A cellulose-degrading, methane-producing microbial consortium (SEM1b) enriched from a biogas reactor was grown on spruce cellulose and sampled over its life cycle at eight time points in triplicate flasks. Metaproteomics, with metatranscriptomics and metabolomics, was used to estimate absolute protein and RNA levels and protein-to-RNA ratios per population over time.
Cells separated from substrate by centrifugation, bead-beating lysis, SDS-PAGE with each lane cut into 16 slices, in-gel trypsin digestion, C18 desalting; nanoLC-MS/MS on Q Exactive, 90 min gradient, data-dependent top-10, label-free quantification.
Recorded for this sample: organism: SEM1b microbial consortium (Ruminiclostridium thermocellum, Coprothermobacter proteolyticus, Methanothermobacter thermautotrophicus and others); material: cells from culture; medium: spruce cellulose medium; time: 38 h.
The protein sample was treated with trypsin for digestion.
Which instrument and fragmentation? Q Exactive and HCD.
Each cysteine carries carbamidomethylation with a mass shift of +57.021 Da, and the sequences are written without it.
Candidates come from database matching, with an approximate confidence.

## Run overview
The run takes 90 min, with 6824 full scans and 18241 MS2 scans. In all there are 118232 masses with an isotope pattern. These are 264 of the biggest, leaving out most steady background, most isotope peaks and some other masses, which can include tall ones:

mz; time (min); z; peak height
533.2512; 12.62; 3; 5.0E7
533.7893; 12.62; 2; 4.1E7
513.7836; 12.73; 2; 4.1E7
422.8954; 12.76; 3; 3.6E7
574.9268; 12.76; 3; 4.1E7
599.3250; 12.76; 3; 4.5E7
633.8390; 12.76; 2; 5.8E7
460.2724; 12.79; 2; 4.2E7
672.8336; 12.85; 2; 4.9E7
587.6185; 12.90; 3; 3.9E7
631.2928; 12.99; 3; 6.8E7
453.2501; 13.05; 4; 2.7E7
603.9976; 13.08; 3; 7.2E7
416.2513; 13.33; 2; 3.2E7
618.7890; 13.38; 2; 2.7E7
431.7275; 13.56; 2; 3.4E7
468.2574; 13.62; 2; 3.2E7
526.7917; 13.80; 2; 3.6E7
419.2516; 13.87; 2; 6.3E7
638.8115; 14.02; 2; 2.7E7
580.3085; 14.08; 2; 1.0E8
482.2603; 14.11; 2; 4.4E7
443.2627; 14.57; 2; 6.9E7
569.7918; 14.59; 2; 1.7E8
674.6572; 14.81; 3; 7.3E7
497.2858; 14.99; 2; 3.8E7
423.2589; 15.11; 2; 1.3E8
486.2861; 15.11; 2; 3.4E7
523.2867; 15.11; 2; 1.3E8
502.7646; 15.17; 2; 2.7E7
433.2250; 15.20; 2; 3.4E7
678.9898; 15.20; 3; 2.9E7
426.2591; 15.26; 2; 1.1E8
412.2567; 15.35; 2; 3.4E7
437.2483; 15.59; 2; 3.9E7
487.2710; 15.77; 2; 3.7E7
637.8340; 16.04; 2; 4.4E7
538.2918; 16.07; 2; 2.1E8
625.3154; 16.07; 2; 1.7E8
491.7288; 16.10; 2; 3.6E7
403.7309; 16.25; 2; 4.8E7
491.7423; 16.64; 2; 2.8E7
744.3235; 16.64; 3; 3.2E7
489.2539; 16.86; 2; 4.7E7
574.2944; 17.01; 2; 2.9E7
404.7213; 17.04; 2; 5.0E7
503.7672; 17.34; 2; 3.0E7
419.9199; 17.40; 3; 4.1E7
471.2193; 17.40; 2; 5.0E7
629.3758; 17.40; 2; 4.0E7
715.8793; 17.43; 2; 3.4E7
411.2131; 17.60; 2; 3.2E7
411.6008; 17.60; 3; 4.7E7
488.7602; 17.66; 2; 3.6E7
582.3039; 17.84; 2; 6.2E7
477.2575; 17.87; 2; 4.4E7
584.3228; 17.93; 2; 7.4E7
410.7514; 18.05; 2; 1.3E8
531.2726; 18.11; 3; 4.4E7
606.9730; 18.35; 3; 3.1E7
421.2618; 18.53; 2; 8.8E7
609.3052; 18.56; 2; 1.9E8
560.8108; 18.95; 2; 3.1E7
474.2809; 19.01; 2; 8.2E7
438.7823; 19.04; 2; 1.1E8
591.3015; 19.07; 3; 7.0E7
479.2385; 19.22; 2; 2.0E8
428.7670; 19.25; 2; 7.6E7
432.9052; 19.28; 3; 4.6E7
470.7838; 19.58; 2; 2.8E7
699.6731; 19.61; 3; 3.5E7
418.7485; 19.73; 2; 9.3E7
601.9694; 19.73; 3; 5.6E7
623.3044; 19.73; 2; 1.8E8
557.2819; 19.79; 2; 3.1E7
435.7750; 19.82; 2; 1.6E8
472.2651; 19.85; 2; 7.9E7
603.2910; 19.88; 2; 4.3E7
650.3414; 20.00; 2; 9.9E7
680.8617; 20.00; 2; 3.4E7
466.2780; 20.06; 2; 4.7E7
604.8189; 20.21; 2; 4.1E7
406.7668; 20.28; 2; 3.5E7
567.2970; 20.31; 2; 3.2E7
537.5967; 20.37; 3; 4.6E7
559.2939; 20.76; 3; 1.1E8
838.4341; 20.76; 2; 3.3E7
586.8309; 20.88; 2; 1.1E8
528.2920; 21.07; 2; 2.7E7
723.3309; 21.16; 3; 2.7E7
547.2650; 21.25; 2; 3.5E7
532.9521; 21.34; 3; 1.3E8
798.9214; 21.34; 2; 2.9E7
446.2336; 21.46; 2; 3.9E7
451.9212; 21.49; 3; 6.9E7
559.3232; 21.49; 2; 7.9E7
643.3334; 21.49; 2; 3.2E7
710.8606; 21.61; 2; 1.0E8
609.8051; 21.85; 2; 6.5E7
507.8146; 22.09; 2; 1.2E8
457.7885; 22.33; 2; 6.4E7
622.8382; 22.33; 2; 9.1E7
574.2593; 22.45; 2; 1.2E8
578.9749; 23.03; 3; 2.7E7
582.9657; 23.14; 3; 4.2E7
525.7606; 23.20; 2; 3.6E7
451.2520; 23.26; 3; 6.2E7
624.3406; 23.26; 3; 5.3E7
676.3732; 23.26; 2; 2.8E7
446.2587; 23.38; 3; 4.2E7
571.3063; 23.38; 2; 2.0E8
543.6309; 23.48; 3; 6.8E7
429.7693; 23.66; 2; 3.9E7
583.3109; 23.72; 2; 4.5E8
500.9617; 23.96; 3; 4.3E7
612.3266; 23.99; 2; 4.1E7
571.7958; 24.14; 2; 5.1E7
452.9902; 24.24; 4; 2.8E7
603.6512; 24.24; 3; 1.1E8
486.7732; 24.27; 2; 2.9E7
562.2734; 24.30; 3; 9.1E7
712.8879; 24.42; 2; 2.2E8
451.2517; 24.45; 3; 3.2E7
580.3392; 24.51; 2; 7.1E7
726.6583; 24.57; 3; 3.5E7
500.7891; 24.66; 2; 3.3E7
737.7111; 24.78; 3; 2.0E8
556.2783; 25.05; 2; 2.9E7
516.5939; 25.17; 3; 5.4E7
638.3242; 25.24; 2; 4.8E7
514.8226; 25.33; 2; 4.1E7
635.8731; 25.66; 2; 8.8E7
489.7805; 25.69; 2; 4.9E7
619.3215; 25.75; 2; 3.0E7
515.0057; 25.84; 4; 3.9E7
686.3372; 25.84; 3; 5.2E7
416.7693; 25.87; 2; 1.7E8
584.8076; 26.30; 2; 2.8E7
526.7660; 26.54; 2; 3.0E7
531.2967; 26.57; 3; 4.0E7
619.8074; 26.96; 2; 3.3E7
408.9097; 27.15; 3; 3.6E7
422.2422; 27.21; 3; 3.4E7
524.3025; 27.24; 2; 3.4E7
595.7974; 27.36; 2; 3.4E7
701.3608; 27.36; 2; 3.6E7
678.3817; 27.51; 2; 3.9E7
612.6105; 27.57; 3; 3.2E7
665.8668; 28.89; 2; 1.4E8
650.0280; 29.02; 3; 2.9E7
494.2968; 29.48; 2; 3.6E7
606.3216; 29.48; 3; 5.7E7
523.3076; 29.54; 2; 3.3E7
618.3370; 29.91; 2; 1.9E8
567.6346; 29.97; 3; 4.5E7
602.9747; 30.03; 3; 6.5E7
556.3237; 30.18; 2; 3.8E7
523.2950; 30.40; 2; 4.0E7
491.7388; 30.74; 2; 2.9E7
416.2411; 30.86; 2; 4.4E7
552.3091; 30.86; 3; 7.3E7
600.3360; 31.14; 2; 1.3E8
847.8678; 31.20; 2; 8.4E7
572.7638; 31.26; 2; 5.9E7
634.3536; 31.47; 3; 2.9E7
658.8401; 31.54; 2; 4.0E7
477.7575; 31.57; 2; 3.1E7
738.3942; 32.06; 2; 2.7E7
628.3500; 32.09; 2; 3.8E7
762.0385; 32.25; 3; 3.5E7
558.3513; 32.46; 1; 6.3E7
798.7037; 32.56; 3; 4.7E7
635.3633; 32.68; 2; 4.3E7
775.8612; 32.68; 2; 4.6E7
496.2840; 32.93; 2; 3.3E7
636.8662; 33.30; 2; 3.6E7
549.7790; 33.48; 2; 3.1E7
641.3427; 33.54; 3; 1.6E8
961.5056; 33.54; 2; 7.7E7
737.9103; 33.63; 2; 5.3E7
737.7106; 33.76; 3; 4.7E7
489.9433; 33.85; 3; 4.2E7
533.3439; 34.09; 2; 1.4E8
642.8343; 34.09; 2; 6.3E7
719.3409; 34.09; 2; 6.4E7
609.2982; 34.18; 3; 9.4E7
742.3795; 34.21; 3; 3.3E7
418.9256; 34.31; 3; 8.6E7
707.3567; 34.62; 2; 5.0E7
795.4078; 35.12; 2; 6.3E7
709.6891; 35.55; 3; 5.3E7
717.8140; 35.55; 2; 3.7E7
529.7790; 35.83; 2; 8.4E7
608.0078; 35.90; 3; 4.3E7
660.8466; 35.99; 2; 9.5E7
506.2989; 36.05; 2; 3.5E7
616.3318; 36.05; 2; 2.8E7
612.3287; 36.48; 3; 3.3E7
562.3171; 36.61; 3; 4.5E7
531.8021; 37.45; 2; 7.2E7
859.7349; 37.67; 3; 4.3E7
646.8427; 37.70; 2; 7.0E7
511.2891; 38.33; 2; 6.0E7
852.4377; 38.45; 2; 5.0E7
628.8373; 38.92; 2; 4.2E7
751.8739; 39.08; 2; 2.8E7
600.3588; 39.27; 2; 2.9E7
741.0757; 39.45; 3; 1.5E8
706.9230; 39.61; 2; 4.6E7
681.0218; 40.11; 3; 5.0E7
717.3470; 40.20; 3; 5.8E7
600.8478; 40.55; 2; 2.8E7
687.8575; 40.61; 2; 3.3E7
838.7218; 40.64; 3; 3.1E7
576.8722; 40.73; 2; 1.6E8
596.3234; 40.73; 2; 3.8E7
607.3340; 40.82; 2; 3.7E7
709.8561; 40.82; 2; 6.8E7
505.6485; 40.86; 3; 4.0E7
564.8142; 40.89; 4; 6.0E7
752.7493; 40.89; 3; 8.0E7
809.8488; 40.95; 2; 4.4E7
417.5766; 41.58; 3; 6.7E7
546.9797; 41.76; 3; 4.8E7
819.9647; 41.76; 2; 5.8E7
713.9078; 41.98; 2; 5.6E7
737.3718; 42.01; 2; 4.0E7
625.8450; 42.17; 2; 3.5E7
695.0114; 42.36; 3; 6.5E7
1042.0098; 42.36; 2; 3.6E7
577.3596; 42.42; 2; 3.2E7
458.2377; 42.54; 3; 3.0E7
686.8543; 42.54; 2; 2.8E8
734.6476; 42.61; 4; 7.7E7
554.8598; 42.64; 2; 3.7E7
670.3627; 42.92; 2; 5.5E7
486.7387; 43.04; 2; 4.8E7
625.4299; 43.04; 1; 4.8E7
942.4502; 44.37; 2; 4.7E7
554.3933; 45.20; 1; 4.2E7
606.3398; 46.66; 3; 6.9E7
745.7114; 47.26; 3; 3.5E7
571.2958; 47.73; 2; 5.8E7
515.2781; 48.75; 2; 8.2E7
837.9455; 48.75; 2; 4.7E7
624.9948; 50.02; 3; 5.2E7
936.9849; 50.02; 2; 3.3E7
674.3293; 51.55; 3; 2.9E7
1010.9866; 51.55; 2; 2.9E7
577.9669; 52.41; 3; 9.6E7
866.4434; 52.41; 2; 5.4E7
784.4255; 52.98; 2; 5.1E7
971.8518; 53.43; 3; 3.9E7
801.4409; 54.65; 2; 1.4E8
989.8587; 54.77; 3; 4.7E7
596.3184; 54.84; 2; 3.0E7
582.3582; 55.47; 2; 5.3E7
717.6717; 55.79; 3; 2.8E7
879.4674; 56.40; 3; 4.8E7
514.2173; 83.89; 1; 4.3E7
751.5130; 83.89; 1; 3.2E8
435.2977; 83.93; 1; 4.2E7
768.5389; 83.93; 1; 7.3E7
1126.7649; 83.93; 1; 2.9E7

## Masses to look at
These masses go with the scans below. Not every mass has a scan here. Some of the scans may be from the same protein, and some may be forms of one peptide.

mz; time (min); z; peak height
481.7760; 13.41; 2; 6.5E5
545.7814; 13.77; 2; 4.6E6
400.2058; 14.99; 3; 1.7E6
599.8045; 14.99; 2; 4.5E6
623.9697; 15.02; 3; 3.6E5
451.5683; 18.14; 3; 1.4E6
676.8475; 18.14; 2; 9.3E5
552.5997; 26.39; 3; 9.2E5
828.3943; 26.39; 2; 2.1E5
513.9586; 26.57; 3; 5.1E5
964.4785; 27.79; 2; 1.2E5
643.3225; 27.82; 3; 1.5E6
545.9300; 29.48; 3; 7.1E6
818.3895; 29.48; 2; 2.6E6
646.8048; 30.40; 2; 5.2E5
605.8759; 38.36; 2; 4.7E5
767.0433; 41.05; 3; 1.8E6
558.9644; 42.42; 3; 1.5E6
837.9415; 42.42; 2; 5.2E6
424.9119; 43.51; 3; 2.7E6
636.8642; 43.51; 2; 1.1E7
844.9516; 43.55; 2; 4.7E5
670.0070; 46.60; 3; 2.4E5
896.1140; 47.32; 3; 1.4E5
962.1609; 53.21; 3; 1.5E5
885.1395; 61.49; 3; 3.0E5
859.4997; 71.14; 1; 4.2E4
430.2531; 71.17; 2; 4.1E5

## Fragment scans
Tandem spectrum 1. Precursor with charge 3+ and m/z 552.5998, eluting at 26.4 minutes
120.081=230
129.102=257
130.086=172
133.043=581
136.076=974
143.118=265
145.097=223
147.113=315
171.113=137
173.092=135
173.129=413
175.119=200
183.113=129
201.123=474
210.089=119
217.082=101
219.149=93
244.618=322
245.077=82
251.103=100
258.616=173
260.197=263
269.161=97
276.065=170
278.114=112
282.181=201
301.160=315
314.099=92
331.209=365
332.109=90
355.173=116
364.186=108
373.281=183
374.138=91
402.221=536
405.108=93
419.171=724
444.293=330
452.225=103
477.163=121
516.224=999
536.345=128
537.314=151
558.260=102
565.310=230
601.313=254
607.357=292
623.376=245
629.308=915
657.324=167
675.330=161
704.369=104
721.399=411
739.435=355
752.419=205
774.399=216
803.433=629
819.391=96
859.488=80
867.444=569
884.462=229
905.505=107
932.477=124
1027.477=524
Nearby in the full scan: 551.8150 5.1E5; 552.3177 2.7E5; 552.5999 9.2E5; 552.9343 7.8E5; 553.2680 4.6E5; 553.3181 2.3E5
Peak identities:
b4 516.224
immonium Y 136.076
b5 629.308
b3 419.171
immonium C(cam) 133.043
y7 867.444
y8 1027.477
y1 147.113
y2 260.197
y1-H2O 129.102
a5 601.313
y5 623.376
b5-CH4SO 565.310
y6 752.419
y3 373.281
b4²⁺ 258.616
y1-NH3 130.086
y4 536.345
b3²⁺ 210.089
b3-CH4SO 355.173
internal-SYL 364.186
b4-CH4SO 452.225
internal-CDE 405.108
internal-DES-H2O 314.099
internal-DES 332.109
Likeliest peptide: M[Oxidation]RDPLCDESYLLK
Assignment confidence: 99%
Could also be: none close
Source protein: DUF1911 domain-containing protein (Cthe_2018, A3DH01, Acetivibrio thermocellus)

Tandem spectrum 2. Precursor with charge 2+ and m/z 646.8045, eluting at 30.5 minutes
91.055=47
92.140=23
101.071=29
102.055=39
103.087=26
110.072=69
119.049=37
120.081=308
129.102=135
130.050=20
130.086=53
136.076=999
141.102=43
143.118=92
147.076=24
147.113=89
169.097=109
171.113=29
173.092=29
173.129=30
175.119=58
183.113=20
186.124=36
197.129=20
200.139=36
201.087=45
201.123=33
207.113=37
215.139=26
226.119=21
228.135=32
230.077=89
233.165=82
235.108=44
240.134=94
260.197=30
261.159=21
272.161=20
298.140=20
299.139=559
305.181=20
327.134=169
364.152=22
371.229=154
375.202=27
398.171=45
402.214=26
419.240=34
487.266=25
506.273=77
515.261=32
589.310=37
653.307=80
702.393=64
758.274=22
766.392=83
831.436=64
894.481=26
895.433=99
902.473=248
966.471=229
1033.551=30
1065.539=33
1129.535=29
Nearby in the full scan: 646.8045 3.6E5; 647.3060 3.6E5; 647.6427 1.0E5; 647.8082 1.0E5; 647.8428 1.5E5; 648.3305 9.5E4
Peak identities:
immonium Y 136.076
a2 299.139
immonium F 120.081
y8-CH4SO 902.473
y8 966.471
b2 327.134
y7 895.433
y6 766.392
y5 653.307
y4 506.273
y6-CH4SO 702.393
y7-CH4SO 831.436
y1 175.119
internal-AE 201.087
b3 398.171
internal-YA 235.108
immonium E 102.055
internal-YA-CO 207.113
y5-CH4SO 589.310
y3 419.240
y9-CH4SO 1065.539
internal-AE-CO 173.092
y9 1129.535
y3-NH3 402.214
internal-YAE 364.152
Likeliest peptide: YYAEIM[Oxidation]SPFR
Assignment confidence: 99%
Could also be: none close
Source protein: Nitric oxide reductase (Type A flavoprotein FprA) (FMNprotein fprA) (Flavoprotein A) (COPRO5265_0164, B5Y6Y8, Coprothermobacter proteolyticus)

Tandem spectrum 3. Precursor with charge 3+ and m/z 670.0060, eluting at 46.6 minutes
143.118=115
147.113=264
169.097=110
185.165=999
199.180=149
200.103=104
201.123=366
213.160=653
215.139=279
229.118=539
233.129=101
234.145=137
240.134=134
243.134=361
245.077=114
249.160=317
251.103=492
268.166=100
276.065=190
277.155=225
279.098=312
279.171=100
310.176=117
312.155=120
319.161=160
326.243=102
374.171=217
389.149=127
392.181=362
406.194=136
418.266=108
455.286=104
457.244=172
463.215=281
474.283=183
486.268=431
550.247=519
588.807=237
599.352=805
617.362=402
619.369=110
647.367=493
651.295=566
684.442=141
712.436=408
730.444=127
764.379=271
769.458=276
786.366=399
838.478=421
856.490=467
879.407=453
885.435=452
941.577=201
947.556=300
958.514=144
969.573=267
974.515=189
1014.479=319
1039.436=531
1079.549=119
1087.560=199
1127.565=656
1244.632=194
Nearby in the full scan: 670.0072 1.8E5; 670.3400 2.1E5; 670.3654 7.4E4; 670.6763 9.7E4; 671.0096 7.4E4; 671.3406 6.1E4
Peak identities:
b5 599.352
y7 651.295
y10 1039.436
y6 550.247
b8 856.490
y9 879.407
b4 486.268
b8-H2O 838.478
b6 712.436
y5 463.215
b7 769.458
y8 764.379
b9 969.573
y1 147.113
a9 941.577
b11 1244.632
y3 319.161
a6 684.442
y4 406.194
internal-LCD 389.149
Likeliest peptide: RLTDLIGSLCDLTSGSGDK
Assignment confidence: 99%
Could also be: none close
Source protein: Coenzyme F420:L-glutamate ligase-like domain-containing protein (Cst_c10080, L7VNG7, Thermoclostridium stercorarium)

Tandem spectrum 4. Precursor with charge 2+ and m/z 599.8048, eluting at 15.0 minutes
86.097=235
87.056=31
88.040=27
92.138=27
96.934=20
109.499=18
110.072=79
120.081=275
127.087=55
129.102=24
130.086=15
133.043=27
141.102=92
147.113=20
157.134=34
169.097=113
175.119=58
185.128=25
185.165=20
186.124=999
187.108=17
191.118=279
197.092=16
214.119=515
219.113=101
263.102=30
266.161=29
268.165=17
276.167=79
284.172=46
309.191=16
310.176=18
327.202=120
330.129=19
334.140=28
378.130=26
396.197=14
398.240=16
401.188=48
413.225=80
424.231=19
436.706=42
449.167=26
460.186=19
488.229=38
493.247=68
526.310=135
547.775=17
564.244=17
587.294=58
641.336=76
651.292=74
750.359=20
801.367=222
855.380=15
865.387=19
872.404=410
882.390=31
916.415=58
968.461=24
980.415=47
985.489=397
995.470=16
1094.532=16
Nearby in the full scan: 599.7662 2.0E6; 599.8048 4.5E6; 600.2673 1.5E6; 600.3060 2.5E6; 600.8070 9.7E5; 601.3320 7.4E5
Peak identities:
a2 186.124
b2 214.119
y7 872.404
y8 985.489
immonium L/I 86.097
y6 801.367
y4 526.310
b3 327.202
y3 413.225
y2 276.167
immonium H 110.072
y5 641.336
y8²⁺ 493.247
y1 175.119
y6²⁺ 401.188
y7²⁺ 436.706
internal-LA-CO 157.134
a1 87.056
immonium D 88.040
immonium C(cam) 133.043
internal-LA 185.128
y8-NH3 968.461
internal-LACD 460.186
b3-NH3 310.176
b2-NH3 197.092
b3-H2O 309.191
b4 398.240
y7-NH3 855.380
y3-NH3 396.197
Likeliest peptide: NVLACDIHTR
Assignment confidence: 99%
Could also be: none close
Source protein: Coenzyme F420:L-glutamate ligase-like domain-containing protein (Cst_c10080, L7VNG7, Thermoclostridium stercorarium)

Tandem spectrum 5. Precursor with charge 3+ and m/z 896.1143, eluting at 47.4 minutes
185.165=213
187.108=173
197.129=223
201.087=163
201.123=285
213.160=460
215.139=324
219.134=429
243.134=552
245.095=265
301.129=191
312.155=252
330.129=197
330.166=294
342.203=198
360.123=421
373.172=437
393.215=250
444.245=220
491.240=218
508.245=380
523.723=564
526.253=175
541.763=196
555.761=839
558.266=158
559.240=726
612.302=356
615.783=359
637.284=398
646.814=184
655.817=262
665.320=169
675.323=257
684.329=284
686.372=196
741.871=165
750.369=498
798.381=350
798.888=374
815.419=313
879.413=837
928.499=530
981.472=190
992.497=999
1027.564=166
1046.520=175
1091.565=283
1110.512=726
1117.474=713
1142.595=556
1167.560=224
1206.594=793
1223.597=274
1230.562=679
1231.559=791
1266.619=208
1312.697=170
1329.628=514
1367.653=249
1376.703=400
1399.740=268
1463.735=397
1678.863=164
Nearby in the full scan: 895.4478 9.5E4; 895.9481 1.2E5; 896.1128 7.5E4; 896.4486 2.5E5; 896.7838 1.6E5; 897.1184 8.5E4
Peak identities:
y8 992.497
b10²⁺ 555.761
y7 879.413
y10 1206.594
b10 1110.512
y10-CH4SO 1142.595
internal-EI 243.134
y8-CH4SO 928.499
y6 750.369
internal-VL 213.160
internal-SGID 373.172
b3 360.123
y12 1376.703
y5 637.284
y13 1463.735
y4 508.245
b15²⁺ iso1 798.888
b11²⁺ 612.302
b15²⁺ 798.381
internal-EI-CO 215.139
y7-CH4SO 815.419
internal-EIS 330.166
internal-IS 201.123
b13²⁺ 684.329
y9 1091.565
b11 1223.597
y13-CH4SO 1399.740
b2 245.095
b12²⁺ 655.817
b13-H2O²⁺ 675.323
internal-EIS-H2O 312.155
y3 393.215
b13 1367.653
internal-PV 197.129
y4-CH4SO 444.245
b9²⁺ 491.240
internal-VL-CO 185.165
internal-VLE 342.203
internal-AEE 330.129
y6-CH4SO 686.372
b9 981.472
b12-H2O²⁺ 646.814
b10-CH4SO 1046.520
internal-PVAEE 526.253
y12-CH4SO 1312.697
y9-CH4SO 1027.564
internal-AE 201.087
Likeliest peptide: M[Oxidation]PDPKPVAEEISGIDVLELEDM[Oxidation]VK
Assignment confidence: 99%
Could also be: none close
Source protein: Fatty acid/phospholipid synthesis protein PlsX (plsX1, B5Y749, Coprothermobacter proteolyticus)

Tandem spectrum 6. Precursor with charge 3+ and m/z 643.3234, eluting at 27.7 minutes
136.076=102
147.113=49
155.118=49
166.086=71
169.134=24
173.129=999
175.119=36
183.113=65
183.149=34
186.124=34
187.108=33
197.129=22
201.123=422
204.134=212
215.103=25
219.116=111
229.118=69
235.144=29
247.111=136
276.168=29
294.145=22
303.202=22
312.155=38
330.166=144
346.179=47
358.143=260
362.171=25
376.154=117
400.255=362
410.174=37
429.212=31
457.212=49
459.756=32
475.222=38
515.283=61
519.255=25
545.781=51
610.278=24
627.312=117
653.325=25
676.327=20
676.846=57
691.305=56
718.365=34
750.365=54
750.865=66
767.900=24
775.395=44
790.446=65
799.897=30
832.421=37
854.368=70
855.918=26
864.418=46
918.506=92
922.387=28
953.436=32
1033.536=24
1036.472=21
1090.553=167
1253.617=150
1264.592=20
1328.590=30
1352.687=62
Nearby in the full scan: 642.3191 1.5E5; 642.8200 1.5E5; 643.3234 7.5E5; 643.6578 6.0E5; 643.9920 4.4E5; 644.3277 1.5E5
Peak identities:
a2 173.129
b2 201.123
y4 400.255
internal-EVM[Oxidation]-H2O 358.143
y2 204.134
y11 1090.553
y12 1253.617
b3 330.166
internal-VM[Oxidation] 247.111
y12²⁺ 627.312
internal-EVM[Oxidation] 376.154
internal-VM[Oxidation]-CO 219.116
immonium Y 136.076
y9 918.506
internal-VE 229.118
y14²⁺ iso1 750.865
b2-H2O 183.113
y7 790.446
y13 1352.687
y5 515.283
y13²⁺ 676.846
y14²⁺ 750.365
y11²⁺ 545.781
y1 147.113
internal-VM[Oxidation]V 346.179
y16²⁺ 864.418
internal-VEVM[Oxidation] 475.222
b3-H2O 312.155
y16-CH4SO²⁺ 832.421
internal-M[Oxidation]VY 410.174
y2-H2O 186.124
y14-CH4SO²⁺ 718.365
y2-NH3 187.108
y9²⁺ 459.756
y15²⁺ 799.897
internal-FK 276.168
y15-CH4SO²⁺ 767.900
y10 1033.536
internal-PV-CO 169.134
y3 303.202
internal-PV 197.129
Likeliest peptide: TVEVM[Oxidation]VYGDGAFKDPVGK
Assignment confidence: 99%
Could also be: none close
Source protein: Coenzyme F420:L-glutamate ligase-like domain-containing protein (Cst_c10080, L7VNG7, Thermoclostridium stercorarium)

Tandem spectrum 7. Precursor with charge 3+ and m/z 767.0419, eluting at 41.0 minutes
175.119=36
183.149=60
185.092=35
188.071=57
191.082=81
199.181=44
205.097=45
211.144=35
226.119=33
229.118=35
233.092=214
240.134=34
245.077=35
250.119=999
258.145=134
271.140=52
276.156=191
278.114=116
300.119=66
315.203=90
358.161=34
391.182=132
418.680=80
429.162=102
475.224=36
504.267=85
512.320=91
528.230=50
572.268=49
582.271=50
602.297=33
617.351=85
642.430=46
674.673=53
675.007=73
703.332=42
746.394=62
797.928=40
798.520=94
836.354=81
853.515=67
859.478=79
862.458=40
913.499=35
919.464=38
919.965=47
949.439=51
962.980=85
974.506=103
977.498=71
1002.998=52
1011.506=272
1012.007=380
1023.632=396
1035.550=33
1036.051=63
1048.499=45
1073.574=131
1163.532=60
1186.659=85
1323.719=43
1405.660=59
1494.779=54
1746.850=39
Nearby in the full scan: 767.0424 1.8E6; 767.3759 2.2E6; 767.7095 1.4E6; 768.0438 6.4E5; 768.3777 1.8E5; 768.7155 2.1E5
Peak identities:
a2 250.119
y18²⁺ iso1 1012.007
y18²⁺ 1011.506
y2 276.156
y2-H2O 258.145
y3 391.182
y9 1073.574
b2 278.114
internal-PSDE 429.162
y4 504.267
y5 617.351
y10 1186.659
y17²⁺ 962.980
y18³⁺ iso1 675.007
internal-PSD 300.119
y13 1494.779
y18³⁺ 674.673
y18-NH3²⁺ 1002.998
internal-VGN 271.140
internal-PSDEV 528.230
y16²⁺ iso1 919.965
y11 1323.719
y16²⁺ 919.464
internal-PS 185.092
internal-DE 245.077
internal-EV 229.118
internal-LDE 358.161
Likeliest peptide: NYPSDEVGNHLIDIDLLDEK
Assignment confidence: 99%
Could also be: none close
Source protein: Coenzyme F420:L-glutamate ligase-like domain-containing protein (Cst_c10080, L7VNG7, Thermoclostridium stercorarium)

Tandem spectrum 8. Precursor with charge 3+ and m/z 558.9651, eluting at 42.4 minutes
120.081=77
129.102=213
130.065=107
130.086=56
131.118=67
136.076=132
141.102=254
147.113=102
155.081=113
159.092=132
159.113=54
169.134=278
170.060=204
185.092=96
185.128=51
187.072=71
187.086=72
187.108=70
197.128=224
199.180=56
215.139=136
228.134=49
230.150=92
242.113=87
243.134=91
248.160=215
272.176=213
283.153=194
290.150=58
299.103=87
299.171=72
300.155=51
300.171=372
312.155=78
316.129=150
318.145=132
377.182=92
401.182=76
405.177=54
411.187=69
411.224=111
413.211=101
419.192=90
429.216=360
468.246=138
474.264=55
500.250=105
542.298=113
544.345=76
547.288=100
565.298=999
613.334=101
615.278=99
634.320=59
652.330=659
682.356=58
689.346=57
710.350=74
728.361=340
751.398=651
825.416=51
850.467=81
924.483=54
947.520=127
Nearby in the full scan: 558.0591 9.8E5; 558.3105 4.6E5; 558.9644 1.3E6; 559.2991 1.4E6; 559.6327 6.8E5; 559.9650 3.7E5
Peak identities:
y5 565.298
y6 652.330
y7 751.398
b2 300.171
b3 429.216
b6 728.361
internal-PV-CO 169.134
internal-PV 197.128
y2 248.160
a2 272.176
y1-H2O 129.102
y5²⁺ 283.153
internal-WE 316.129
y4 468.246
internal-EL-CO 215.139
internal-PGY 318.145
immonium Y 136.076
immonium W 159.092
y9 947.520
internal-PG 155.081
b4 542.298
y3 411.224
internal-WELA 500.250
y1 147.113
b5 613.334
y5-H2O 547.288
internal-SP 185.092
y2-H2O 230.150
internal-EL 243.134
internal-PGYT 419.192
internal-SPG 242.113
y8 850.467
internal-DPV 312.155
b6-H2O 710.350
internal-AD 187.072
internal-VS 187.108
y6-H2O 634.320
y1-NH3 130.086
y9²⁺ 474.264
internal-VS-CO 159.113
internal-SPGY 405.177
b8 924.483
b7 825.416
internal-LAD 300.155
internal-LA 185.128
Likeliest peptide: IWELADPVVSPGYTK
Assignment confidence: 99%
Could also be: none close
Source protein: Coenzyme F420:L-glutamate ligase-like domain-containing protein (Cst_c10080, L7VNG7, Thermoclostridium stercorarium)

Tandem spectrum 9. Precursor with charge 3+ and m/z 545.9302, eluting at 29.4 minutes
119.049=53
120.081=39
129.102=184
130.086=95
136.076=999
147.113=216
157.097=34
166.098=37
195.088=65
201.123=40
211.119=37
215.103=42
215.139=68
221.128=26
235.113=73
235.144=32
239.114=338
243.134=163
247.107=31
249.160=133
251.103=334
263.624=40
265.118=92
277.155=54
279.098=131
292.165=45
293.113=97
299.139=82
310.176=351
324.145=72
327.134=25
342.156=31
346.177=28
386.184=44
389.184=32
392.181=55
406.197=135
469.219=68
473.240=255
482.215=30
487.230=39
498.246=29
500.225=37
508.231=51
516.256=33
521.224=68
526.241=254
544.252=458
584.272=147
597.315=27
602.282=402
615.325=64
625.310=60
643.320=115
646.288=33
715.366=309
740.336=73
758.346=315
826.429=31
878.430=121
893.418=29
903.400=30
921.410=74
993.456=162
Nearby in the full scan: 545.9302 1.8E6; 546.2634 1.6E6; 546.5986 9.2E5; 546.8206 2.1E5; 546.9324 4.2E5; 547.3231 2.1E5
Peak identities:
immonium Y 136.076
b5 544.252
y4 602.282
y2 310.176
b2 239.114
internal-DY-CO 251.103
b7 758.346
y5 715.366
y3 473.240
b5-H2O 526.241
y1 147.113
y1-H2O 129.102
internal-IE 243.134
y7 993.456
y4-H2O 584.272
internal-YIE 406.197
internal-YI-CO 249.160
internal-DY 279.098
y6 878.430
b6 643.320
internal-EY 293.113
y1-NH3 130.086
internal-EY-CO 265.118
internal-YY-CO 299.139
b8 921.410
b7-H2O 740.336
b4-H2O²⁺ 235.113
internal-DYIE 521.224
internal-IE-CO 215.139
b4-H2O 469.219
a6 615.325
b6-H2O 625.310
internal-DYI 392.181
internal-YI 277.155
y2-H2O 292.165
b3 386.184
internal-VD 215.103
b5-H2O²⁺ 263.624
immonium F 120.081
b4 487.230
a2 211.119
internal-GV 157.097
a5 516.256
b8-H2O 903.400
a8 893.418
internal-YY 327.134
Likeliest peptide: HTFTGVDYIEYYK
Assignment confidence: 99%
Could also be: none close
Source protein: Coenzyme F420:L-glutamate ligase-like domain-containing protein (Cst_c10080, L7VNG7, Thermoclostridium stercorarium)

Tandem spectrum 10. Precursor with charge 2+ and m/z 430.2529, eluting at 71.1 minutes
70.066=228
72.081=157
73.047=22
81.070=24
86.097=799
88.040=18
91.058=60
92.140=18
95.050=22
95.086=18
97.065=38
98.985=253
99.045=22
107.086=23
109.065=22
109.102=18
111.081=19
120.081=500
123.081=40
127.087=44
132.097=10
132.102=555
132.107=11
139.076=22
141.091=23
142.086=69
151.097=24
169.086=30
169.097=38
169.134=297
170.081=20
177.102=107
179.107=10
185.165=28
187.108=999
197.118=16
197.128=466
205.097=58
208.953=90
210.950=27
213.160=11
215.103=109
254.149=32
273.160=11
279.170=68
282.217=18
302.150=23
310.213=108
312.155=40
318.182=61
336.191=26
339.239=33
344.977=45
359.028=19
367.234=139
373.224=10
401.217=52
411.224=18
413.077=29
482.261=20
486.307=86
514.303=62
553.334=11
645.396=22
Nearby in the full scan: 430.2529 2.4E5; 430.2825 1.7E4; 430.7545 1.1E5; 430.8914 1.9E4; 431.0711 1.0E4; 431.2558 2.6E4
Peak identities:
a2 187.108
immonium L/I 86.097
y1 132.102
immonium F 120.081
internal-VP 197.128
internal-VP-CO 169.134
immonium P 70.066
immonium V 72.081
internal-PVIG 367.234
b2 215.103
internal-PVI 310.213
internal-GF-CO 177.102
y2 279.170
internal-PVIGF 514.303
y3-H2O 318.182
internal-GF 205.097
b3 312.155
internal-VI-CO 185.165
y3 336.191
y6 645.396
a1 88.040
b4 411.224
internal-VI 213.160
Likeliest peptide: DVPVIGFL
Assignment confidence: 98%
Could also be: none close
Source protein: Peptidase T (pepT, B5Y9V8, Coprothermobacter proteolyticus)

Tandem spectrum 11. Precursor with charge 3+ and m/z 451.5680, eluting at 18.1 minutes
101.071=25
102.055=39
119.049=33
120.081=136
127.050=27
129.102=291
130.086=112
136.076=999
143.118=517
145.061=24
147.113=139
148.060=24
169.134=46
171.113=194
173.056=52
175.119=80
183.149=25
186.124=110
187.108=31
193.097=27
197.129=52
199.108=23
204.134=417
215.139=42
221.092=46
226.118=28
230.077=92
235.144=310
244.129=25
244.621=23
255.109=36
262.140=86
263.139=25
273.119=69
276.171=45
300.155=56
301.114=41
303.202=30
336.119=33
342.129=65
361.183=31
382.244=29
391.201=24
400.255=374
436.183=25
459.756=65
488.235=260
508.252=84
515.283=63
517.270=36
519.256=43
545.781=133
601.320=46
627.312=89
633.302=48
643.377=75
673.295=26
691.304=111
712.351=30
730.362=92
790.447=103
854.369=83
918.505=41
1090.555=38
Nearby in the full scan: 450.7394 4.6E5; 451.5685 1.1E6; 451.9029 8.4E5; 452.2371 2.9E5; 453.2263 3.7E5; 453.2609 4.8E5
Compared with scan 6, this peptide measures about 575.27 Da lighter. Recurring here: scan 6's y4, y5, y7, y9, y9²⁺, y11, y11²⁺ and y12²⁺.
Peak identities:
immonium Y 136.076
y2 204.134
y4 400.255
a2 235.144
y1-H2O 129.102
y1 147.113
immonium F 120.081
y11²⁺ 545.781
y1-NH3 130.086
y2-H2O 186.124
y7 790.447
internal-GDG 230.077
y12²⁺ 627.312
y6 643.377
y9²⁺ 459.756
y5 515.283
internal-GD 173.056
internal-PV 197.129
internal-PV-CO 169.134
internal-YG 221.092
internal-FK 276.171
internal-GDGA 301.114
y9 918.505
y11 1090.555
y10²⁺ 517.270
internal-YGD 336.119
y2-NH3 187.108
y3 303.202
y4-H2O 382.244
internal-YG-CO 193.097
internal-KD 244.129
b2 263.139
internal-GD-CO 145.061
internal-FKD 391.201
Likeliest peptide: VYGDGAFKDPVGK
Assignment confidence: 99%
Could also be: none close
Source protein: Coenzyme F420:L-glutamate ligase-like domain-containing protein (Cst_c10080, L7VNG7, Thermoclostridium stercorarium)

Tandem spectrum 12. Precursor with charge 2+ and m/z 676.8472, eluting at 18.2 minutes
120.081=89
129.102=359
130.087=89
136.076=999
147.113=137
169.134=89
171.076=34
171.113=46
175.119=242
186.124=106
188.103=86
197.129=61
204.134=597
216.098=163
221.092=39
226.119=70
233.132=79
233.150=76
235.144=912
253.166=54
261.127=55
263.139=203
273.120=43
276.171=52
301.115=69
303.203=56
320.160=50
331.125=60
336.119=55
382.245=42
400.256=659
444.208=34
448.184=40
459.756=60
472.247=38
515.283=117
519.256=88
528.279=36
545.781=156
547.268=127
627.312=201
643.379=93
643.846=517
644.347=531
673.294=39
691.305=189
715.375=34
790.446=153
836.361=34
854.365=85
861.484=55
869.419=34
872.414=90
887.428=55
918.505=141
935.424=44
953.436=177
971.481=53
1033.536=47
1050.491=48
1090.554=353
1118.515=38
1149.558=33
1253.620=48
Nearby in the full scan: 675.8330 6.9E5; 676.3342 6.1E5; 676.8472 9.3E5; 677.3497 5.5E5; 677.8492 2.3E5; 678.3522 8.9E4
The same neutral mass as scan 11, in a different charge state and at about the same time. Recurring here: that scan's y5, y6, y7, y9, y9²⁺, y11, y11²⁺ and y12²⁺.
Peak identities:
immonium Y 136.076
a2 235.144
y4 400.256
y2 204.134
y1-H2O 129.102
y11 1090.554
b2 263.139
y12²⁺ 627.312
b9 953.436
y11²⁺ 545.781
y7 790.446
y9 918.505
y1 147.113
y5 515.283
y2-H2O 186.124
y6 643.379
y1-NH3 130.087
internal-PV-CO 169.134
immonium F 120.081
internal-GDGA 301.115
internal-PV 197.129
y9²⁺ 459.756
y3 303.203
y8 861.484
internal-YGD 336.119
internal-FK 276.171
b3 320.160
y12 1253.620
b10 1050.491
y10 1033.536
b9-H2O 935.424
y4-H2O 382.245
internal-YG 221.092
b11 1149.558
Likeliest peptide: VYGDGAFKDPVGK
Assignment confidence: 99%
Could also be: none close
Source protein: Coenzyme F420:L-glutamate ligase-like domain-containing protein (Cst_c10080, L7VNG7, Thermoclostridium stercorarium)

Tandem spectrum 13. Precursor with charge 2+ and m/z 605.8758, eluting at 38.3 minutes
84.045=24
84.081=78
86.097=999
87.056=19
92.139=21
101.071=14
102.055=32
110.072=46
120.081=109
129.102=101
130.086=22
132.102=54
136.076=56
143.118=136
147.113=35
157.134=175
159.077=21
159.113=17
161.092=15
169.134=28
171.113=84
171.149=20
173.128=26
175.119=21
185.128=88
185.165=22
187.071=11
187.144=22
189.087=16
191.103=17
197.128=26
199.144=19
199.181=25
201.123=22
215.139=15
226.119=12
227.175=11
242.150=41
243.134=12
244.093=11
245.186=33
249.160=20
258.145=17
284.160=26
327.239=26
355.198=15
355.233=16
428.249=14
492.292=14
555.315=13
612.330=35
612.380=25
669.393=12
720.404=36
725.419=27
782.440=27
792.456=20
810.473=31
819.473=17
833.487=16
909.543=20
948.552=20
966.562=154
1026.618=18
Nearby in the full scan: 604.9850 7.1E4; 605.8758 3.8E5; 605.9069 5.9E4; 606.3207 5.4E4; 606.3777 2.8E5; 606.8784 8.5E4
Peak identities:
immonium L/I 86.097
a2 157.134
b10 966.562
internal-LG-CO 143.118
b2 185.128
internal-LG 171.113
immonium K-NH3 84.081
y1 132.102
b3 242.150
y2 245.186
immonium E 102.055
b8 810.473
a4 327.239
internal-TV-CO 173.128
immonium E-H2O 84.045
internal-TV 201.123
b9 909.543
b10-H2O 948.552
b8-H2O 792.456
y10 1026.618
internal-KE 258.145
b4 355.233
internal-KEP 355.198
internal-GIKE 428.249
y2-H2O 227.175
Likeliest peptide: ALGIKEPTVGIL
Assignment confidence: 99%
Could also be: none close
Source protein: Fatty acid/phospholipid synthesis protein PlsX (plsX1, B5Y749, Coprothermobacter proteolyticus)

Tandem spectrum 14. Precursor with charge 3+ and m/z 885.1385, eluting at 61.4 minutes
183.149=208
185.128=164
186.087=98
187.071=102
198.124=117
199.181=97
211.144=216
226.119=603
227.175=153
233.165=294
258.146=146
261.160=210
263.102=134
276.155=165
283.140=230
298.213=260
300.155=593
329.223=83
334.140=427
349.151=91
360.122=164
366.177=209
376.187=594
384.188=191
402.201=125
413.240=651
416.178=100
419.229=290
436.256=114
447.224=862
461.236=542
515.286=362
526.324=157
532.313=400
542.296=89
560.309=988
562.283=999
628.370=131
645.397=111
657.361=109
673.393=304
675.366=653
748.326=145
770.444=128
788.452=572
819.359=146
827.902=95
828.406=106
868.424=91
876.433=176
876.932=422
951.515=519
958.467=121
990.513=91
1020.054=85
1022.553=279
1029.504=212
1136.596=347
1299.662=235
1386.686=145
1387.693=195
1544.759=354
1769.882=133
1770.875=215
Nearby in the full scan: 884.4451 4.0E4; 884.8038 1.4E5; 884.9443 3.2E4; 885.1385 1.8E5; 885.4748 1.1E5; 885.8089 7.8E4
Peak identities:
y5 562.283
b5 560.309
b4 447.224
y6 675.366
internal-DALI 413.240
b3 376.187
internal-DAL 300.155
y7 788.452
y4 461.236
y8 951.515
internal-FDA 334.140
y16-H2O²⁺ 876.932
a5 532.313
y14 1544.759
y10 1136.596
b6 673.393
a2 233.165
a4 419.229
y9 1022.553
internal-ALI 298.213
y11 1299.662
internal-IP 211.144
b2 261.160
internal-IP-CO 183.149
y12 iso1 1387.693
y2 276.155
internal-AL 185.128
internal-LI 227.175
y2-H2O 258.146
y12 1386.686
internal-FD 263.102
b7 770.444
a6 645.397
y6-H2O 657.361
y15-H2O²⁺ 828.406
internal-DA 187.071
internal-TGQE 416.178
internal-NA 186.087
internal-LI-CO 199.181
internal-YNA 349.151
b5-H2O 542.296
Likeliest peptide: LFDALIPLPEGTSYNAYLITGQEK
Assignment confidence: 90%
Could also be: none close
Source protein: Nitric oxide reductase (Type A flavoprotein FprA) (FMNprotein fprA) (Flavoprotein A) (COPRO5265_0164, B5Y6Y8, Coprothermobacter proteolyticus)

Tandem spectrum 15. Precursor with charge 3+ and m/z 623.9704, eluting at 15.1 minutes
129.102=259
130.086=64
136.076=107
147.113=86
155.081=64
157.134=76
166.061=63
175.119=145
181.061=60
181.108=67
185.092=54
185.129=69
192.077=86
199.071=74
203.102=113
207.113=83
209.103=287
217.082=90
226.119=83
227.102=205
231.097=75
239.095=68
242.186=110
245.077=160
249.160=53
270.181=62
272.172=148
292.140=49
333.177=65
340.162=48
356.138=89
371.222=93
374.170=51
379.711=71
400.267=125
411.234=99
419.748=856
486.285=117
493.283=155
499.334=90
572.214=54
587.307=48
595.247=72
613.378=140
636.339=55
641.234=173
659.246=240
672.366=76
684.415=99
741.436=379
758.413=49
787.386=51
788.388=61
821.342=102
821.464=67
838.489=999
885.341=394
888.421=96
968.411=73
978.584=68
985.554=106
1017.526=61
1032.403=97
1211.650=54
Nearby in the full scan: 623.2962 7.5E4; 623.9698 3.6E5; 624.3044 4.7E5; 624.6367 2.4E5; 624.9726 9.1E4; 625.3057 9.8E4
Peak identities:
y8 838.489
y8²⁺ 419.748
b8 885.341
y7 741.436
b2 209.103
b6 659.246
internal-PE 227.102
b6-H2O 641.234
y9²⁺ 493.283
y2 272.172
y1 175.119
y5 613.378
y3 400.267
y9 985.554
b8-CH4SO 821.342
y8-NH3²⁺ 411.234
y6 684.415
b9 1032.403
y7²⁺ 371.222
y4 499.334
internal-DT 217.082
b3 356.138
internal-PGA 226.119
internal-DT-H2O 199.071
b9-CH4SO 968.411
b6-CH4SO 595.247
y8-NH3 821.464
a2 181.108
internal-PG 155.081
y11 1211.650
internal-SP 185.092
b5 572.214
internal-PEF 374.170
b3-CH4SO 292.140
internal-PGAN 340.162
Likeliest peptide: AHM[Oxidation]DTSPEFPGANVKPR
Assignment confidence: 99%
Could also be: none close
Source protein: Peptidase T (pepT, B5Y9V8, Coprothermobacter proteolyticus)

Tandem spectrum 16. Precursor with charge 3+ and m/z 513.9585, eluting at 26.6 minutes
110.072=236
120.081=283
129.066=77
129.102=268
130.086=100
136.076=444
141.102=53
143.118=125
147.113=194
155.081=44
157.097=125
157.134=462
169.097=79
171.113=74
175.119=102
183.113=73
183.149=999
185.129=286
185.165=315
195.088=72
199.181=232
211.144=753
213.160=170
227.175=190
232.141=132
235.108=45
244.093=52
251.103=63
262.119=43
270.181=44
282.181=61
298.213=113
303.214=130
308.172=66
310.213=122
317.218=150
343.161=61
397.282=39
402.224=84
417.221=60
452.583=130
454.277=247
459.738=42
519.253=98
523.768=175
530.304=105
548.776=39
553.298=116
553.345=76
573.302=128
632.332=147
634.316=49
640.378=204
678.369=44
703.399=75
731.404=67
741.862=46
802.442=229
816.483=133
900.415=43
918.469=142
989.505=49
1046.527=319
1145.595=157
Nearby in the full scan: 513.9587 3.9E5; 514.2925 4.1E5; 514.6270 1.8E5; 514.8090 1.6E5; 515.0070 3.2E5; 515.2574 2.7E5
Peak identities: none
Likeliest peptide: no reliable match

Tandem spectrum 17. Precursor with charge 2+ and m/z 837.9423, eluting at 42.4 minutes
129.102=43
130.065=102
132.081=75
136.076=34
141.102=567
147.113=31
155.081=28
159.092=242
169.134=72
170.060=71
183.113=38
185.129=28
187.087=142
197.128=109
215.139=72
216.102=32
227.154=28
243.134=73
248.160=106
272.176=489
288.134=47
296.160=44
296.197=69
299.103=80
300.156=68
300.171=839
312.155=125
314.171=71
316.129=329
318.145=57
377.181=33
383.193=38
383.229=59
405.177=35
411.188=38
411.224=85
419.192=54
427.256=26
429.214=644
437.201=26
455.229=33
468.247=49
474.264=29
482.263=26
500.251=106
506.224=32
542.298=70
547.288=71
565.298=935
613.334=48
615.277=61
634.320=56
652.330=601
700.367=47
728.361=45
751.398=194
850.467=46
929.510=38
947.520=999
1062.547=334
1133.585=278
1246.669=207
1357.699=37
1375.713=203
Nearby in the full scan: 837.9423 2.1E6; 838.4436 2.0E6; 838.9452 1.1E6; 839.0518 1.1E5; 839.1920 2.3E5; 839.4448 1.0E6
Same neutral mass as scan 8, at another charge and at about the same time. Recurring here: scan 8's y3, y4, y5, y6, y7, y8, y9 and y9²⁺.
Peak identities:
y9 947.520
y5 565.298
b2 300.171
b3 429.214
y6 652.330
a2 272.176
y10 1062.547
internal-WE 316.129
y11 1133.585
immonium W 159.092
y12 1246.669
y13 1375.713
y7 751.398
internal-DPV 312.155
internal-PV 197.128
y2 248.160
internal-WELA 500.251
y3 411.224
internal-EL 243.134
internal-PV-CO 169.134
internal-EL-CO 215.139
y5-H2O 547.288
internal-ELA 314.171
b4 542.298
internal-PVV 296.197
internal-LAD 300.156
internal-PVVS 383.229
internal-PGY 318.145
y6-H2O 634.320
internal-PGYT 419.192
y4 468.247
b5 613.334
internal-WE-CO 288.134
a6 700.367
y8 850.467
b6 728.361
internal-ELA-H2O 296.160
y1-H2O 129.102
internal-ADPV 383.193
y9-H2O 929.510
y13-H2O 1357.699
internal-SPGY 405.177
immonium Y 136.076
y1 147.113
y9²⁺ 474.264
internal-PG 155.081
internal-LA 185.129
Likeliest peptide: IWELADPVVSPGYTK
Assignment confidence: 99%
Could also be: none close
Source protein: Coenzyme F420:L-glutamate ligase-like domain-containing protein (Cst_c10080, L7VNG7, Thermoclostridium stercorarium)

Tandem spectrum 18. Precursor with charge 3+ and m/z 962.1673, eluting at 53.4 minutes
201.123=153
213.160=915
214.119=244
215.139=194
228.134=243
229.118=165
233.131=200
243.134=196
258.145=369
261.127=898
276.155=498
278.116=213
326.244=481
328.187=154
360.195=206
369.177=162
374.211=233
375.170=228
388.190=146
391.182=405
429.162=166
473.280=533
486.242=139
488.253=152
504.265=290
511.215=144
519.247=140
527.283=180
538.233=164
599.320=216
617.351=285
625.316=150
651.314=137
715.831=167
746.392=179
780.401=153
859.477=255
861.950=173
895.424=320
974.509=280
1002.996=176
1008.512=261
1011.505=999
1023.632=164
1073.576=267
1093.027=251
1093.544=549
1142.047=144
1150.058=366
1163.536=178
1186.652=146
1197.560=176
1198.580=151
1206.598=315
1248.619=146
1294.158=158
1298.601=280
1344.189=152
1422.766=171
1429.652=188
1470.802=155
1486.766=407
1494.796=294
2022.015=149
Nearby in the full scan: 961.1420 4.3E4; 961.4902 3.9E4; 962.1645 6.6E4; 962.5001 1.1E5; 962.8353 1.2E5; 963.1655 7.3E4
Against scan 7, this peptide measures about 585.38 Da heavier. Recurring here: scan 7's y2, y3, y4, y5, y9, y10, y13 and y18²⁺.
Peak identities:
y18²⁺ 1011.505
b2 213.160
internal-LM[Oxidation] 261.127
b4 473.280
y2 276.155
b3 326.244
y3 391.182
y2-H2O 258.145
y20²⁺ 1150.058
y21²⁺ 1206.598
y13 1494.796
y4 504.265
y5 617.351
y9 1073.576
y19²⁺ 1093.027
internal-LN 228.134
internal-LM[Oxidation]L 374.211
internal-M[Oxidation]LN 375.170
internal-NY 278.116
internal-VLM[Oxidation] 360.195
internal-LM[Oxidation]-CO 233.131
y18-NH3²⁺ 1002.996
y15²⁺ 861.950
internal-PSDE 429.162
internal-EV 229.118
internal-M[Oxidation]LNY 538.233
internal-EV-CO 201.123
internal-LM[Oxidation]LN 488.253
y18 2022.015
y10 1186.652
Likeliest peptide: IVLM[Oxidation]LNYPSDEVGNHLIDIDLLDEK
Assignment confidence: 99%
Could also be: none close
Source protein: Coenzyme F420:L-glutamate ligase-like domain-containing protein (Cst_c10080, L7VNG7, Thermoclostridium stercorarium)

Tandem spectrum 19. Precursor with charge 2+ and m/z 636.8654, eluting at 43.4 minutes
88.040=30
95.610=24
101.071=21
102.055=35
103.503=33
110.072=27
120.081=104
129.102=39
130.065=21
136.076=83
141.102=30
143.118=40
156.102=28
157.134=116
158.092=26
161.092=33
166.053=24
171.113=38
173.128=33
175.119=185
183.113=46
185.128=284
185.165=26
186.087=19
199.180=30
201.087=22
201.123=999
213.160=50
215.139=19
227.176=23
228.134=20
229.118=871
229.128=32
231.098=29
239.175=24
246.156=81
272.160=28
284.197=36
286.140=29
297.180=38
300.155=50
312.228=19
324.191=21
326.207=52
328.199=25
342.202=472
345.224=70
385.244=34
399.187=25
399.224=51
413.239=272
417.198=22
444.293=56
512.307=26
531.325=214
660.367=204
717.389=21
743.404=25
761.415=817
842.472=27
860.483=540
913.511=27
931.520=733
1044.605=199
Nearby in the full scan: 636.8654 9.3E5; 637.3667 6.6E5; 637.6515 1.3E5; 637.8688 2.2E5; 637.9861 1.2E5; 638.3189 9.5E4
Peak identities:
a2 201.123
b2 229.118
y7 761.415
y9 931.520
b3 342.202
y5 531.325
y6 660.367
y10 1044.605
y1 175.119
y2 246.156
y3 345.224
y4 444.293
b4 399.224
internal-IG-CO 143.118
internal-IG 171.113
internal-IIG 284.197
immonium E 102.055
internal-IGIT 385.244
y2-NH3 229.128
internal-II-CO 199.180
a1 88.040
internal-TE 231.098
internal-GIT 272.160
y9-H2O 913.511
y1-NH3 158.092
b5 512.307
y7-H2O 743.404
y3-NH3 328.199
internal-II 227.176
internal-TESV 417.198
b3-H2O 324.191
internal-IT 215.139
Likeliest peptide: DIIGITESVVAR
Assignment confidence: 99%
Could also be: none close
Source protein: Coenzyme F420:L-glutamate ligase-like domain-containing protein (Cst_c10080, L7VNG7, Thermoclostridium stercorarium)

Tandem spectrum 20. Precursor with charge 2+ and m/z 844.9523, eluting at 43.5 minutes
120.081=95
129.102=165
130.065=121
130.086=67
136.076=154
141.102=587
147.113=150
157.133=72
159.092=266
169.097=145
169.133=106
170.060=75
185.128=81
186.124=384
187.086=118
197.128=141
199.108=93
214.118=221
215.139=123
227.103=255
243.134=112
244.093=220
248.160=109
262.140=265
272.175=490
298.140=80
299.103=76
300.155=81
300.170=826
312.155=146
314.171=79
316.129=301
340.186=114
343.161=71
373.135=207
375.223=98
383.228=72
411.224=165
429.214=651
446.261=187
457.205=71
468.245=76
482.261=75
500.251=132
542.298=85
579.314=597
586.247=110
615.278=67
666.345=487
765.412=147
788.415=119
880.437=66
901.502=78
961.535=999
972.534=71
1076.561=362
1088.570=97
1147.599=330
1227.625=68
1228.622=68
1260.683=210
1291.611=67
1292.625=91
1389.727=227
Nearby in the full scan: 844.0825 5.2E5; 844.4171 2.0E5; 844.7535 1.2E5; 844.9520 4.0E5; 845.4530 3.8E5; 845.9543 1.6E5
Peak identities: none
Likeliest peptide: not identified

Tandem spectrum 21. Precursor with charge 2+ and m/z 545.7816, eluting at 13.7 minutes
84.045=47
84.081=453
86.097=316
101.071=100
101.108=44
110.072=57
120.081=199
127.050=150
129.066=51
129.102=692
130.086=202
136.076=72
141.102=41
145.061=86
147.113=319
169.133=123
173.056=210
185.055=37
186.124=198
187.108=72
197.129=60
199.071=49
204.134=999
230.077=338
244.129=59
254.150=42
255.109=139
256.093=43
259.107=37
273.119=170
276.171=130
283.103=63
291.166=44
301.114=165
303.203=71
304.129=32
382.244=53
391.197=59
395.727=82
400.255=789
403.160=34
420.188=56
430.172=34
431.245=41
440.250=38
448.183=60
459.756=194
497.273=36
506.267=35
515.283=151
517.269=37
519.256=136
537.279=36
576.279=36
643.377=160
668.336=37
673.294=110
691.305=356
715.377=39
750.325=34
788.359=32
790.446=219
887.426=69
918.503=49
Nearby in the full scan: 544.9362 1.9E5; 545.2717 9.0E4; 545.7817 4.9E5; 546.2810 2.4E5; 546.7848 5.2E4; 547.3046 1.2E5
Against scan 12, this peptide measures about 262.13 Da lighter. Shared peaks include scan 12's y2, y3, y4, y5, y6, y7, y9 and y9²⁺. Shifted by that mass: that scan's b9 to 691.305 (b7 here), b10 to 788.359 (b8 here), b11 to 887.426 (b9 here).
Peak identities:
y2 204.134
y4 400.255
y1-H2O 129.102
immonium K-NH3 84.081
b7 691.305
b3 230.077
y1 147.113
y7 790.446
b2 173.056
y1-NH3 130.086
immonium F 120.081
y2-H2O 186.124
y9²⁺ 459.756
a4 273.119
b4 301.114
y6 643.377
y5 515.283
internal-FK 276.171
internal-PV-CO 169.133
b7-H2O 673.294
internal-GA-CO 101.071
a2 145.061
y7²⁺ 395.727
y2-NH3 187.108
y3 303.203
b9 887.426
b4-H2O 283.103
internal-PV 197.129
b5 448.183
internal-FKD 391.197
internal-KD 244.129
a5 420.188
y4-H2O 382.244
internal-GA 129.066
y9 918.503
immonium K 101.108
internal-PVG 254.150
y8²⁺ 431.245
internal-KDPV 440.250
y10²⁺ 517.269
y5-H2O 497.273
b6 576.279
b5-H2O 430.172
b8 788.359
Likeliest peptide: GDGAFKDPVGK
Assignment confidence: 99%
Could also be: none close
Source protein: Coenzyme F420:L-glutamate ligase-like domain-containing protein (Cst_c10080, L7VNG7, Thermoclostridium stercorarium)

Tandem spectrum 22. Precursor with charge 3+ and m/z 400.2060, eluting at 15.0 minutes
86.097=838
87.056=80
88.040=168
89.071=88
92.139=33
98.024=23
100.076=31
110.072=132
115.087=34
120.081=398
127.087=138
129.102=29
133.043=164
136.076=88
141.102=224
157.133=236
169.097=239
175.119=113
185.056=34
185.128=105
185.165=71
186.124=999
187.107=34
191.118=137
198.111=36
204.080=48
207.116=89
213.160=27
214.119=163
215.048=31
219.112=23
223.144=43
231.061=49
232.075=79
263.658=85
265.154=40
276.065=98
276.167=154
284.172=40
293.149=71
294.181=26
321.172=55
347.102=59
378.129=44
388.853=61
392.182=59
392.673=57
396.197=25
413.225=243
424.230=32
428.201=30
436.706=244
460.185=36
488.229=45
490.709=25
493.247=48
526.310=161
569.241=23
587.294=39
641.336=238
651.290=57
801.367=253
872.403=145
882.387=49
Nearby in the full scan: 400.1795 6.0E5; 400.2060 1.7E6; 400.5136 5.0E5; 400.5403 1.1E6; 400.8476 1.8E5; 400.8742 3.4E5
Same neutral mass as scan 4, in a different charge state and at about the same time. The peaks in common include that scan's y2, y3, y4, y5, y6, y7, y7²⁺ and y8²⁺.
Peak identities:
a2 186.124
immonium L/I 86.097
y6 801.367
y7²⁺ 436.706
y3 413.225
y5 641.336
internal-LA-CO 157.133
immonium D 88.040
immonium C(cam) 133.043
b2 214.119
y4 526.310
y2 276.167
y7 872.403
immonium H 110.072
y1 175.119
internal-LA 185.128
internal-CD 276.065
y3²⁺ 207.116
y4²⁺ 263.658
a1 87.056
internal-AC 232.075
internal-VL-CO 185.165
internal-ACD 347.102
y6-H2O²⁺ 392.182
y6-NH3²⁺ 392.673
y5²⁺ 321.172
internal-AC-CO 204.080
y8²⁺ 493.247
internal-LACD 460.185
y3-H2O²⁺ 198.111
internal-VL 213.160
y3-NH3 396.197
Likeliest peptide: NVLACDIHTR
Assignment confidence: 99%
Could also be: none close
Source protein: Coenzyme F420:L-glutamate ligase-like domain-containing protein (Cst_c10080, L7VNG7, Thermoclostridium stercorarium)

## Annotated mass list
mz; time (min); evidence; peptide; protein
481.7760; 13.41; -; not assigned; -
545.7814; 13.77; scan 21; GDGAFKDPVGK; Coenzyme F420:L-glutamate ligase-like domain-containing protein (L7VNG7)
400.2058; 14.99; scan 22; NVLACDIHTR; Coenzyme F420:L-glutamate ligase-like domain-containing protein (L7VNG7)
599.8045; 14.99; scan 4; NVLACDIHTR; Coenzyme F420:L-glutamate ligase-like domain-containing protein (L7VNG7)
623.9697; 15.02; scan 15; AHM[Oxidation]DTSPEFPGANVKPR; pepT
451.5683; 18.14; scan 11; VYGDGAFKDPVGK; Coenzyme F420:L-glutamate ligase-like domain-containing protein (L7VNG7)
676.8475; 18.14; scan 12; VYGDGAFKDPVGK; Coenzyme F420:L-glutamate ligase-like domain-containing protein (L7VNG7)
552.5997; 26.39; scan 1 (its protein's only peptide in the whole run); M[Oxidation]RDPLCDESYLLK; DUF1911 domain-containing protein (A3DH01) (rests on one peptide)
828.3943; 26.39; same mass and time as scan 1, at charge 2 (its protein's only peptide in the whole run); M[Oxidation]RDPLCDESYLLK; DUF1911 domain-containing protein (A3DH01) (rests on one peptide)
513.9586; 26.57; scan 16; not assigned; -
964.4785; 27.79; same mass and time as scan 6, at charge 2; TVEVM[Oxidation]VYGDGAFKDPVGK; Coenzyme F420:L-glutamate ligase-like domain-containing protein (L7VNG7)
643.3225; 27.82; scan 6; TVEVM[Oxidation]VYGDGAFKDPVGK; Coenzyme F420:L-glutamate ligase-like domain-containing protein (L7VNG7)
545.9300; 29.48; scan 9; HTFTGVDYIEYYK; Coenzyme F420:L-glutamate ligase-like domain-containing protein (L7VNG7)
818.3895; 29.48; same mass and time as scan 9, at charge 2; HTFTGVDYIEYYK; Coenzyme F420:L-glutamate ligase-like domain-containing protein (L7VNG7)
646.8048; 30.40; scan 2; YYAEIM[Oxidation]SPFR; Nitric oxide reductase (Type A flavoprotein FprA) (FMNprotein fprA) (Flavoprotein A) (B5Y6Y8)
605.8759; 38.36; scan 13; ALGIKEPTVGIL; plsX1
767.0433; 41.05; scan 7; NYPSDEVGNHLIDIDLLDEK; Coenzyme F420:L-glutamate ligase-like domain-containing protein (L7VNG7)
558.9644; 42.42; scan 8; IWELADPVVSPGYTK; Coenzyme F420:L-glutamate ligase-like domain-containing protein (L7VNG7)
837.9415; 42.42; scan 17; IWELADPVVSPGYTK; Coenzyme F420:L-glutamate ligase-like domain-containing protein (L7VNG7)
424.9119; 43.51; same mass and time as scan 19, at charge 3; DIIGITESVVAR; Coenzyme F420:L-glutamate ligase-like domain-containing protein (L7VNG7)
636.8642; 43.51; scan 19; DIIGITESVVAR; Coenzyme F420:L-glutamate ligase-like domain-containing protein (L7VNG7)
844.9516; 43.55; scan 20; not assigned; -
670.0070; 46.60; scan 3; RLTDLIGSLCDLTSGSGDK; Coenzyme F420:L-glutamate ligase-like domain-containing protein (L7VNG7)
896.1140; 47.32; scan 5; M[Oxidation]PDPKPVAEEISGIDVLELEDM[Oxidation]VK; plsX1
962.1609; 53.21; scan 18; IVLM[Oxidation]LNYPSDEVGNHLIDIDLLDEK; Coenzyme F420:L-glutamate ligase-like domain-containing protein (L7VNG7)
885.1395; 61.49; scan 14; LFDALIPLPEGTSYNAYLITGQEK; Nitric oxide reductase (Type A flavoprotein FprA) (FMNprotein fprA) (Flavoprotein A) (B5Y6Y8)
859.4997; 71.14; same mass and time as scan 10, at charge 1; DVPVIGFL; pepT
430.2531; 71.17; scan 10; DVPVIGFL; pepT

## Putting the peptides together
- Scans 2 and 14: 2 peptides of Nitric oxide reductase (Type A flavoprotein FprA) (FMNprotein fprA) (Flavoprotein A) (COPRO5265_0164, B5Y6Y8, Coprothermobacter proteolyticus). These scans cover residues 22-45 and 189-198 of its 393 residues.
- Scans 3, 4, 6, 7, 8, 9, 11, 12, 17, 18, 19, 21 and 22: 10 peptides of Coenzyme F420:L-glutamate ligase-like domain-containing protein (Cst_c10080, L7VNG7, Thermoclostridium stercorarium). These scans cover residues 46-57, 107-131, 154-166, 193-202, 275-307 and 362-380 of its 396 residues.
- Scans 5 and 13: 2 peptides of Fatty acid/phospholipid synthesis protein PlsX (plsX1, B5Y749, Coprothermobacter proteolyticus). These scans cover residues 152-163 and 317-340 of its 379 residues.
- Scans 10 and 15: 2 peptides of Peptidase T (pepT, B5Y9V8, Coprothermobacter proteolyticus). These scans cover residues 71-95 of its 410 residues.